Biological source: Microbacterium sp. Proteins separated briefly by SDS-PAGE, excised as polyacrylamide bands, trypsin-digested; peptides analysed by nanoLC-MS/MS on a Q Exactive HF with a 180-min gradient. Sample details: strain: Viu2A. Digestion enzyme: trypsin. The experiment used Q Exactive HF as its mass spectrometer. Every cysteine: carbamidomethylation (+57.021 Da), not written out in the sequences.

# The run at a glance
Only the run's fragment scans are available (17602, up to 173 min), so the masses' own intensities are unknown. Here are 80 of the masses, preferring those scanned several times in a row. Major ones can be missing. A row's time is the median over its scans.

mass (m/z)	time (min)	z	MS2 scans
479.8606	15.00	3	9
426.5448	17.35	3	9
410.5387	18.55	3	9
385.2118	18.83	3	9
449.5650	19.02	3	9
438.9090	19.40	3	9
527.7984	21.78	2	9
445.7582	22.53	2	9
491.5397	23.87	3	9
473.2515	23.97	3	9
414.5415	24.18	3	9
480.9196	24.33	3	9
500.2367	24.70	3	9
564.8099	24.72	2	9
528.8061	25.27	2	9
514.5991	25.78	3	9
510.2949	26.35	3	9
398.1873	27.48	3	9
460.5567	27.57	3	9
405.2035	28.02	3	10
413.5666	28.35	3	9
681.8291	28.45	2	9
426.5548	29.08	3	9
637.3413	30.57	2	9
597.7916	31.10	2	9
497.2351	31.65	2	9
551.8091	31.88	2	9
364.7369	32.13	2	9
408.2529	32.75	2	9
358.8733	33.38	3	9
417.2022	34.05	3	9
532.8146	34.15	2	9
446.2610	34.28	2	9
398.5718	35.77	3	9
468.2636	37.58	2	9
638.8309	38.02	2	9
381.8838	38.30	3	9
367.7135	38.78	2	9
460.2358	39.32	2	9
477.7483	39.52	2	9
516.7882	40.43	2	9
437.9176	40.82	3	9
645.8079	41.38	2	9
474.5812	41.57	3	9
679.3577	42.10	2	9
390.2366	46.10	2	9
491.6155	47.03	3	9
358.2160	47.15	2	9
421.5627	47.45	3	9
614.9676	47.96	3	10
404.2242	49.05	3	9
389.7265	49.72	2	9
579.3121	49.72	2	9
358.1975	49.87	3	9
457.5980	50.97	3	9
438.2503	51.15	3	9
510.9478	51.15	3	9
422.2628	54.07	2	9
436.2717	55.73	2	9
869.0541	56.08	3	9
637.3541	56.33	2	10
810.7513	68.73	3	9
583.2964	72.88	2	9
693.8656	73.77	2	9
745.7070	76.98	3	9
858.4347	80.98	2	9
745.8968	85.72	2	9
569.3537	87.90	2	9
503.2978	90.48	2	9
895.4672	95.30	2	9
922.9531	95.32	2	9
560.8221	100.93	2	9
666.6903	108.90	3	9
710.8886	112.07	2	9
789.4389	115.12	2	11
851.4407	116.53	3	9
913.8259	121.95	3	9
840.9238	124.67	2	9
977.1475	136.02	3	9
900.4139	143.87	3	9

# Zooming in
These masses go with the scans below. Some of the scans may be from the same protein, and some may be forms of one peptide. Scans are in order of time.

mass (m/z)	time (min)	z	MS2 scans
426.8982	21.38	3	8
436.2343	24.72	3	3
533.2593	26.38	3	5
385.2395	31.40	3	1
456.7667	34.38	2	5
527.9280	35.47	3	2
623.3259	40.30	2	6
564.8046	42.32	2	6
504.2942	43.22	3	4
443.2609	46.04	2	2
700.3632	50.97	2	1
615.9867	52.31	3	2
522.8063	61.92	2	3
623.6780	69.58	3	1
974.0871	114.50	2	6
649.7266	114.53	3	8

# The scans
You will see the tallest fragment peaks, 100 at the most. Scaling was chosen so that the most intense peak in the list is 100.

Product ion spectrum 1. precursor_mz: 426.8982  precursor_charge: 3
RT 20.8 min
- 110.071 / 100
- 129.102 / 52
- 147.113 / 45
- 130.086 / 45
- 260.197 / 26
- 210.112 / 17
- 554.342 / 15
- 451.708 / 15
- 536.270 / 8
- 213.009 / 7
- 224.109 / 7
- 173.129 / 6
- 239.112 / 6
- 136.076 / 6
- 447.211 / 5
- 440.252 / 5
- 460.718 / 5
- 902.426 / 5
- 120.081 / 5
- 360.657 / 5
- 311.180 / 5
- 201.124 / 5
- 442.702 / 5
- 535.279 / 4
Best match: HTAHDGTVTVLK
Assignment confidence: 99%
Protein: a variant or close relative of Isocitrate dehydrogenase [NADP] (MLI01_13220, A0A4Y4B897, Microbacterium maritypicum)
Ions assigned: 110.071 -> H immonium | 129.102 -> y1-H2O | 130.086 -> y1-NH3 | 147.113 -> y1 | 173.129 -> int(TV-CO) | 201.124 -> int(TV) | 224.109 -> b4++ | 239.112 -> b2 | 260.197 -> y2 | 360.657 -> b7++ | 447.211 -> b4 | 451.708 -> b9-H2O++ | 460.718 -> b9++

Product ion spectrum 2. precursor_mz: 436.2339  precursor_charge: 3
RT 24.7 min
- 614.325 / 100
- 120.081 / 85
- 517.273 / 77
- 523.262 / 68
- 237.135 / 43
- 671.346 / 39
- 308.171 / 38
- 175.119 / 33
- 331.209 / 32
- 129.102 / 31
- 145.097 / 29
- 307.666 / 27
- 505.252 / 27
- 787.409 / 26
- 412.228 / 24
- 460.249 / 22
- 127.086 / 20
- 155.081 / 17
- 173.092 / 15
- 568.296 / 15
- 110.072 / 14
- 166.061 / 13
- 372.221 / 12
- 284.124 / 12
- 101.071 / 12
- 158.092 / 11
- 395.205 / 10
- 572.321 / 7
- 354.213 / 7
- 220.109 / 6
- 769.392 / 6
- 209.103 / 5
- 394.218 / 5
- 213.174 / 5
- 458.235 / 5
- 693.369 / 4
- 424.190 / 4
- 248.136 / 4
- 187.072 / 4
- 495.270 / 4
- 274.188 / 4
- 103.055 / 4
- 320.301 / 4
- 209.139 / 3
Best match: VHASQLGPGEGVR
Assignment confidence: 99%
Protein: Imidazolonepropionase (hutI, A0ACD4B7A1, Microbacterium maritypicum)
Ions assigned: 101.071 -> Q immonium | 110.072 -> H immonium | 127.086 -> int(GP-CO) | 155.081 -> int(GP) | 158.092 -> y1-NH3 | 175.119 -> y1 | 187.072 -> int(GE) | 209.103 -> int(HA) | 209.139 -> a2 | 237.135 -> b2 | 274.188 -> y2 | 284.124 -> int(PGE) | 307.666 -> y6++ | 308.171 -> b3 | 331.209 -> y3 | 395.205 -> b4 | 460.249 -> y4 | 495.270 -> a5 | 505.252 -> b5-H2O | 517.273 -> y5 | 523.262 -> b5 | 614.325 -> y6 | 671.346 -> y7 | 693.369 -> b7

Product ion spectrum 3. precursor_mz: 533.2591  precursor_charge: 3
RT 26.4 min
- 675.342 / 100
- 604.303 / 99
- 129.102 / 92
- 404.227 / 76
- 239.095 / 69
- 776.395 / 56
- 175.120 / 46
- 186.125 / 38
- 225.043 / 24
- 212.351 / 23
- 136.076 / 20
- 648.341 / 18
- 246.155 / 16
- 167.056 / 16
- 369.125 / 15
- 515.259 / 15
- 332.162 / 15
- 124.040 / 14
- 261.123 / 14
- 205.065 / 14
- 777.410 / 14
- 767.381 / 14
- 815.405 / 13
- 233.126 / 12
Best match: KSTPYAAGM(ox)AAESAAR
Assignment confidence: 90%
Protein: 30S ribosomal protein S11 (rpsK, A0ACD4B3U1, Microbacterium maritypicum)
Ions assigned: 136.076 -> Y immonium | 175.120 -> y1 | 205.065 -> int(GM(ox)) | 246.155 -> y2 | 261.123 -> int(PY) | 332.162 -> int(PYA) | 404.227 -> y4 | 515.259 -> y5-H2O | 604.303 -> y6 | 648.341 -> b6 | 675.342 -> y7 | 776.395 -> b8 | 815.405 -> y9-CH4SO

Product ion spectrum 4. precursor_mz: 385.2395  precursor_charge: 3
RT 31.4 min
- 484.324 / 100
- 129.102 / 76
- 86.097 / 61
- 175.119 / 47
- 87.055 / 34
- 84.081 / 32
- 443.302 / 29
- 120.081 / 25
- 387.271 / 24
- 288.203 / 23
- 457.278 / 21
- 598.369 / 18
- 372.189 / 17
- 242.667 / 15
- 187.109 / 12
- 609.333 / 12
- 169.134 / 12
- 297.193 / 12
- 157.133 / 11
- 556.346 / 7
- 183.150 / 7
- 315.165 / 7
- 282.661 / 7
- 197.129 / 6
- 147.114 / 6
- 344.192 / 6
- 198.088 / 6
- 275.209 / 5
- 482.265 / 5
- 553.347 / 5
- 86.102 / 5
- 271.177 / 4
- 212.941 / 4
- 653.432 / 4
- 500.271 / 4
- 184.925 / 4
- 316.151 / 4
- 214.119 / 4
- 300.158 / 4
Best match: IKGSAVNPVLR
Assignment confidence: 98%
Protein: Isocitrate dehydrogenase [NADP] (MLI01_13220, A0A4Y4B897, Microbacterium maritypicum)
Ions assigned: 84.081 -> K-NH3 immonium | 86.097 -> L/I immonium | 87.055 -> N immonium | 169.134 -> int(PV-CO) | 175.119 -> y1 | 197.129 -> int(PV) | 214.119 -> int(VN) | 242.667 -> y4++ | 271.177 -> y2-NH3 | 288.203 -> y2 | 315.165 -> int(GSAV) | 344.192 -> int(KGSA) | 372.189 -> int(SAVN) | 387.271 -> y3 | 457.278 -> b5 | 484.324 -> y4 | 556.346 -> b6 | 598.369 -> y5

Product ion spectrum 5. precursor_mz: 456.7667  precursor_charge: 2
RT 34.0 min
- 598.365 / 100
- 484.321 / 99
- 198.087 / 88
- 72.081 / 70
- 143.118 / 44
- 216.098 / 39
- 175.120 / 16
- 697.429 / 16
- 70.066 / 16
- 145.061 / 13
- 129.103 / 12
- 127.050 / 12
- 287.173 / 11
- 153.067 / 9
Against scan 4, this peptide measures about 241.18 Da lighter. Shared peaks include scan 4's y1, y4 and y5. Moved by the same mass: that scan's b5 to 216.098 (b3 here).
Best match: GSAVNPVLR
Assignment confidence: 99%
Protein: Isocitrate dehydrogenase [NADP] (MLI01_13220, A0A4Y4B897, Microbacterium maritypicum)
Ions assigned: 70.066 -> P immonium | 72.081 -> V immonium | 127.050 -> b2-H2O | 145.061 -> b2 | 175.120 -> y1 | 198.087 -> b3-H2O | 216.098 -> b3 | 484.321 -> y4 | 598.365 -> y5 | 697.429 -> y6

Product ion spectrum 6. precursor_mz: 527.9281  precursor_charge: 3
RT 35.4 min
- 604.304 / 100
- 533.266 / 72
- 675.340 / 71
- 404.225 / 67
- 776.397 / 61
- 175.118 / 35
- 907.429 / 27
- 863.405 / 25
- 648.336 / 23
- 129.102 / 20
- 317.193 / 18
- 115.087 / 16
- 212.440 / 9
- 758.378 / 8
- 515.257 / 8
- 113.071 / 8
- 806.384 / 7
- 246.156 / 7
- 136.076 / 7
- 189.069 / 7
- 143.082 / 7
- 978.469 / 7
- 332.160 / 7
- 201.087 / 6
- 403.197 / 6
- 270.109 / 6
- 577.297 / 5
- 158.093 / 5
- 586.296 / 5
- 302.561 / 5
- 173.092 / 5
Relative to scan 3, this peptide measures about 15.99 Da lighter. Shared peaks include that scan's b6, b8, y1, y2, y4, y6 and y7.
Best match: KSTPYAAGMAAESAAR
Assignment confidence: 99%
Protein: 30S ribosomal protein S11 (rpsK, A0ACD4B3U1, Microbacterium maritypicum)
Ions assigned: 115.087 -> int(AA-CO) | 136.076 -> Y immonium | 143.082 -> int(AA) | 158.093 -> y1-NH3 | 173.092 -> int(AE-CO) | 175.118 -> y1 | 189.069 -> int(GM) | 201.087 -> int(AE) | 246.156 -> y2 | 317.193 -> y3 | 332.160 -> int(PYA) | 403.197 -> int(PYAA) | 404.225 -> y4 | 515.257 -> y5-H2O | 533.266 -> y5 | 577.297 -> b5 | 586.296 -> y6-H2O | 604.304 -> y6 | 648.336 -> b6 | 675.340 -> y7 | 758.378 -> b8-H2O | 776.397 -> b8 | 806.384 -> y8 | 863.405 -> y9 | 907.429 -> b9 | 978.469 -> b10

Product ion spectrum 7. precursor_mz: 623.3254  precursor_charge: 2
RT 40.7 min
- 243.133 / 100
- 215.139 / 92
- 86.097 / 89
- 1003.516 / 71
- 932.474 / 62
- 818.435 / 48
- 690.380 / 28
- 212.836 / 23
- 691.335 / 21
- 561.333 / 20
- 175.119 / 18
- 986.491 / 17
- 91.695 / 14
Best match: IEANGAESISVR
Assignment confidence: 99%
Protein: Homoserine dehydrogenase (F6W70_06435, A0AAD3ZZJ3, Microbacterium maritypicum)
Ions assigned: 86.097 -> L/I immonium | 175.119 -> y1 | 215.139 -> a2 | 243.133 -> b2 | 561.333 -> y5 | 690.380 -> y6 | 818.435 -> y8 | 932.474 -> y9 | 986.491 -> y10-NH3 | 1003.516 -> y10

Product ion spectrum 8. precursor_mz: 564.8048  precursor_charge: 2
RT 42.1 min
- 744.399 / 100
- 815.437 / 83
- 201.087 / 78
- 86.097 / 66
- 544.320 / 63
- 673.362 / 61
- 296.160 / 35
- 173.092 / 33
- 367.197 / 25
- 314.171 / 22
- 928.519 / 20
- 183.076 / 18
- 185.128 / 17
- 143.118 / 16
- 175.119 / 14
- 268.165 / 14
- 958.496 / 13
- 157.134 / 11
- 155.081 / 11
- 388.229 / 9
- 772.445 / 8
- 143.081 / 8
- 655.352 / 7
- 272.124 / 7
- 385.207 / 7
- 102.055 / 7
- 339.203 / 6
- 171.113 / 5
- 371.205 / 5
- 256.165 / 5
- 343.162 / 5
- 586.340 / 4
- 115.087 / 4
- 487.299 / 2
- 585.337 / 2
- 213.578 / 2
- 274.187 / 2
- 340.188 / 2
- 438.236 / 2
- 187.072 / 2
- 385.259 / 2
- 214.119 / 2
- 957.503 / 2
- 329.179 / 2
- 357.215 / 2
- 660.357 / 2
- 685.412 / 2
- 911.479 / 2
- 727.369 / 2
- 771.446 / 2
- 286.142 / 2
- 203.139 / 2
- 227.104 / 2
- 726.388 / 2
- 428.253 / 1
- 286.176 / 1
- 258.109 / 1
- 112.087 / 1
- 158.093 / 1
Best match: EALAAEGVNVR
Assignment confidence: 99%
Protein: Transketolase (F6W70_09390, A0AAD4A0F8, Microbacterium maritypicum)
Ions assigned: 86.097 -> L/I immonium | 102.055 -> a1 | 112.087 -> R-NH3 immonium | 115.087 -> int(AA-CO) | 143.081 -> int(AA) | 157.134 -> int(AL-CO) | 158.093 -> y1-NH3 | 173.092 -> a2 | 175.119 -> y1 | 183.076 -> b2-H2O | 185.128 -> int(AL) | 187.072 -> int(EG) | 201.087 -> b2 | 214.119 -> int(VN) | 256.165 -> int(ALA) | 258.109 -> int(AEG) | 272.124 -> int(AAE) | 274.187 -> y2 | 286.142 -> int(EGV) | 286.176 -> a3 | 296.160 -> b3-H2O | 314.171 -> b3 | 357.215 -> a4 | 367.197 -> b4-H2O | 371.205 -> y3-NH3 | 385.207 -> b4 | 388.229 -> y3 | 438.236 -> b5-H2O | 487.299 -> y4 | 544.320 -> y5 | 655.352 -> y6-H2O | 673.362 -> y6 | 726.388 -> y7-H2O | 727.369 -> y7-NH3 | 744.399 -> y7 | 815.437 -> y8 | 928.519 -> y9

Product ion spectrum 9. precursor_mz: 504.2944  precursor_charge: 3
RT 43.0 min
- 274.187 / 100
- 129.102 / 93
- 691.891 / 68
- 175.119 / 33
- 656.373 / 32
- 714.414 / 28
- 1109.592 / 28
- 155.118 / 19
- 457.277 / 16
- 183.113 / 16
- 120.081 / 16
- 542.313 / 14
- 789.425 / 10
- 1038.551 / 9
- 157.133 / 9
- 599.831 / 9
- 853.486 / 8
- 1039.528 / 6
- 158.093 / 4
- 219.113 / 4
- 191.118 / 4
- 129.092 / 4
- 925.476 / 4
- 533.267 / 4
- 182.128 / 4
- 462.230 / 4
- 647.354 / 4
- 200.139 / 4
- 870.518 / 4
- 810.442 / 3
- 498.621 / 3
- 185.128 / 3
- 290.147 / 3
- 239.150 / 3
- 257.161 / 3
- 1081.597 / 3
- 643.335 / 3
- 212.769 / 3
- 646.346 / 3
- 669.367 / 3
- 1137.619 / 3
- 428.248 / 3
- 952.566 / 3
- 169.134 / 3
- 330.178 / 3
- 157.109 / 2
Best match: KALDNVRPTLEVR
Assignment confidence: 99%
Protein: 30S ribosomal protein S7 (rpsG, A0ACD4B4C4, Microbacterium maritypicum)
Ions assigned: 157.109 -> y1-H2O | 157.133 -> int(AL-CO) | 158.093 -> y1-NH3 | 175.119 -> y1 | 182.128 -> b2-H2O | 183.113 -> b2-NH3 | 185.128 -> int(AL) | 200.139 -> b2 | 257.161 -> y2-NH3 | 274.187 -> y2 | 428.248 -> b4 | 498.621 -> p-NH3+++ | 542.313 -> y9++ | 599.831 -> y10++ | 656.373 -> y11++ | 691.891 -> y12++ | 714.414 -> y6 | 853.486 -> y7-NH3 | 870.518 -> y7

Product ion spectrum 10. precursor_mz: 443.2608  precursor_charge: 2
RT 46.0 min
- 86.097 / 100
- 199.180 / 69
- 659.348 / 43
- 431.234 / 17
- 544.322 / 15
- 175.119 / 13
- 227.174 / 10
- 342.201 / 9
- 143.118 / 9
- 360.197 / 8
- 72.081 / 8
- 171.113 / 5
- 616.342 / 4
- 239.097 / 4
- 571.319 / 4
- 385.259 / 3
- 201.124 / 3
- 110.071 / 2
Best match: LIDLAGQR
Assignment confidence: 99%
Protein: RNA helicase (F6W70_05590, A0AAD3X5I7, Microbacterium maritypicum)
Ions assigned: 86.097 -> L/I immonium | 175.119 -> y1 | 199.180 -> a2 | 227.174 -> b2 | 342.201 -> b3 | 360.197 -> y3 | 431.234 -> y4 | 544.322 -> y5 | 659.348 -> y6

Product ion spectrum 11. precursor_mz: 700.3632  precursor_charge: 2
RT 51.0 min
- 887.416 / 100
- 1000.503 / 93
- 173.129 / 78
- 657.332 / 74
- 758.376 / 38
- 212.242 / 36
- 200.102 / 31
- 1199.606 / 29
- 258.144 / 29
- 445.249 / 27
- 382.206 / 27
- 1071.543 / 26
Best match: SIGAALETPDAQAR
Assignment confidence: 99%
Protein: Enoyl-CoA hydratase/isomerase family protein (PWF71_04075, A0AAJ6AQ29, Microbacterium maritypicum)
Ions assigned: 173.129 -> a2 | 200.102 -> int(AQ) | 258.144 -> b3 | 382.206 -> b5-H2O | 445.249 -> y4 | 657.332 -> y6 | 758.376 -> y7 | 887.416 -> y8 | 1000.503 -> y9 | 1071.543 -> y10 | 1199.606 -> y12

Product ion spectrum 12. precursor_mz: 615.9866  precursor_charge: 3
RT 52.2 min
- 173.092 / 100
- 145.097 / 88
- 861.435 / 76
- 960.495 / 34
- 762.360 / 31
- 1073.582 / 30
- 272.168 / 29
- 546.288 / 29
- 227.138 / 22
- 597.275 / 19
Best match: TAVEGSDILVVTDHHPR
Assignment confidence: 90%
Protein: UDP-N-acetylmuramyl-tripeptide synthetase (murE, A0AAD3ZZK8, Microbacterium maritypicum)
Ions assigned: 145.097 -> a2 | 173.092 -> b2 | 272.168 -> y2 | 546.288 -> y4 | 762.360 -> y6 | 861.435 -> y7 | 960.495 -> y8 | 1073.582 -> y9

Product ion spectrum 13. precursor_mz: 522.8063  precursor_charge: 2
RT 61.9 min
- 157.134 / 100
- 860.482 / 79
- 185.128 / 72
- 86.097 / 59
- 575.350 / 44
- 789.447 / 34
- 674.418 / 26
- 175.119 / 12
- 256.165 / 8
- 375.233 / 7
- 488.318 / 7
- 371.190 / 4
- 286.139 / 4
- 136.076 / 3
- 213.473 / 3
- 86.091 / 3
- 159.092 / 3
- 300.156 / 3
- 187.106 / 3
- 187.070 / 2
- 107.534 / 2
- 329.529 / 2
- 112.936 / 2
Best match: ALADVSITVR
Assignment confidence: 99%
Protein: Xylose ABC transporter ATP-binding protein (MLI01_25320, A0A4Y4BC41, Microbacterium maritypicum)
Ions assigned: 86.097 -> L/I immonium | 157.134 -> a2 | 175.119 -> y1 | 185.128 -> b2 | 187.070 -> int(AD) | 187.106 -> int(VS) | 256.165 -> b3 | 286.139 -> int(ADV) | 300.156 -> int(LAD) | 371.190 -> b4 | 375.233 -> y3 | 488.318 -> y4 | 575.350 -> y5 | 674.418 -> y6 | 789.447 -> y7 | 860.482 -> y8

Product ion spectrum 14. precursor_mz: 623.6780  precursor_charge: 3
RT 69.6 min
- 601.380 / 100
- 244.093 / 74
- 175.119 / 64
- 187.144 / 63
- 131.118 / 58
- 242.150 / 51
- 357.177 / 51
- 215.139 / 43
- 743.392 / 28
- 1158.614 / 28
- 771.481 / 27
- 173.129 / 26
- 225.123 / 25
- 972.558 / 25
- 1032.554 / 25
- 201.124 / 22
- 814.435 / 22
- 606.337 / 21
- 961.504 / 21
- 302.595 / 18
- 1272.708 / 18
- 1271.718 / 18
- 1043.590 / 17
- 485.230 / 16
Best match: LQNEILDASNGLGAAVKR
Assignment confidence: 99%
Protein: 30S ribosomal protein S7 (rpsG, A0ACD4B4C4, Microbacterium maritypicum)
Ions assigned: 175.119 -> y1 | 225.123 -> b2-NH3 | 242.150 -> b2 | 244.093 -> int(NE) | 357.177 -> int(NEI) | 485.230 -> b4 | 601.380 -> y6 | 771.481 -> y8 | 814.435 -> y16++ | 972.558 -> y10 | 1043.590 -> y11 | 1158.614 -> y12 | 1271.718 -> y13

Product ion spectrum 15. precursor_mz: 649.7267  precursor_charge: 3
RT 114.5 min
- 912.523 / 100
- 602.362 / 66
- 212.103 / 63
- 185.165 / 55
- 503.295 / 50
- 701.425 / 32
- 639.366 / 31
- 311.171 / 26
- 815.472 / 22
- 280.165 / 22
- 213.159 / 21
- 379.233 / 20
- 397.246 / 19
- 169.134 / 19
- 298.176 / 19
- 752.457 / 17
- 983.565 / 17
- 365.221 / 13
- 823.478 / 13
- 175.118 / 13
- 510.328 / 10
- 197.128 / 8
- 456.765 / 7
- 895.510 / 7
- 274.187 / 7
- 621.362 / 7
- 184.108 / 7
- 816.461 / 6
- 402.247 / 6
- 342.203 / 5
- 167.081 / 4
Best match: LVPVTVIELAPNVVTQVR
Assignment confidence: 99%
Protein: Large ribosomal subunit protein uL3 (rplC, A0AAJ5V914, Microbacterium maritypicum)
Ions assigned: 169.134 -> int(VP-CO) | 175.118 -> y1 | 184.108 -> int(PN-CO) | 185.165 -> a2 | 197.128 -> int(VP) | 212.103 -> int(PN) | 213.159 -> b2 | 274.187 -> y2 | 280.165 -> int(PVT-H2O) | 298.176 -> int(PVT) | 311.171 -> int(PNV) | 342.203 -> int(VIE) | 397.246 -> int(VPVT) | 402.247 -> y3 | 456.765 -> y8++ | 503.295 -> y4 | 510.328 -> b5 | 602.362 -> y5 | 639.366 -> int(PVTVIE) | 701.425 -> y6 | 815.472 -> y7 | 895.510 -> y8-NH3 | 912.523 -> y8 | 983.565 -> y9

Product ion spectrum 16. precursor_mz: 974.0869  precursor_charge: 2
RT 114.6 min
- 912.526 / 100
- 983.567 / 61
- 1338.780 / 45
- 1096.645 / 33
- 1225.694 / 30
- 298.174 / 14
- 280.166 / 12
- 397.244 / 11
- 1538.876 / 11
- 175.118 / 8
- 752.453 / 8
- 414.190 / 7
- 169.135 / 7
The same neutral mass as scan 15, in a different charge state and at about the same time. Shared peaks include that scan's y1, y8 and y9.
Best match: LVPVTVIELAPNVVTQVR
Assignment confidence: 90%
Protein: Large ribosomal subunit protein uL3 (rplC, A0AAJ5V914, Microbacterium maritypicum)
Ions assigned: 175.118 -> y1 | 280.166 -> int(PVT-H2O) | 298.174 -> int(PVT) | 397.244 -> int(VPVT) | 912.526 -> y8 | 983.567 -> y9 | 1096.645 -> y10 | 1225.694 -> y11 | 1338.780 -> y12 | 1538.876 -> y14

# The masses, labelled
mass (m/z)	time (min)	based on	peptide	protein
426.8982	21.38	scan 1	HTAHDGTVTVLK	a variant or close relative of Isocitrate dehydrogenase [NADP] (A0A4Y4B897)
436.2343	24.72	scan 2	VHASQLGPGEGVR	hutI
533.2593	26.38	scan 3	KSTPYAAGM(ox)AAESAAR	rpsK
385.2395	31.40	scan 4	IKGSAVNPVLR	Isocitrate dehydrogenase [NADP] (A0A4Y4B897)
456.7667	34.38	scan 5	GSAVNPVLR	Isocitrate dehydrogenase [NADP] (A0A4Y4B897)
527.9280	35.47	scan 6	KSTPYAAGMAAESAAR	rpsK
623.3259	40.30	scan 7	IEANGAESISVR	Homoserine dehydrogenase (A0AAD3ZZJ3)
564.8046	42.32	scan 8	EALAAEGVNVR	Transketolase (A0AAD4A0F8)
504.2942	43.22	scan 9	KALDNVRPTLEVR	rpsG
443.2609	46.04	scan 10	LIDLAGQR	RNA helicase (A0AAD3X5I7)
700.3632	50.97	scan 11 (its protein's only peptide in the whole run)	SIGAALETPDAQAR	Enoyl-CoA hydratase/isomerase family protein (A0AAJ6AQ29) (rests on one peptide)
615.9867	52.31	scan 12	TAVEGSDILVVTDHHPR	murE
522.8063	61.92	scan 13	ALADVSITVR	Xylose ABC transporter ATP-binding protein (A0A4Y4BC41)
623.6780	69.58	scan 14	LQNEILDASNGLGAAVKR	rpsG
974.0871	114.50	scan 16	LVPVTVIELAPNVVTQVR	rplC
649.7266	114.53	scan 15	LVPVTVIELAPNVVTQVR	rplC

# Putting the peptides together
- Scans 1, 4 and 5: 3 peptides of Isocitrate dehydrogenase [NADP] (MLI01_13220, A0A4Y4B897, Microbacterium maritypicum) or of its close relatives.
- Scans 9 and 14: 2 peptides of 30S ribosomal protein S7 (rpsG, A0ACD4B4C4, Microbacterium maritypicum). These scans cover residues 64-76 and 120-137 of its 156 residues.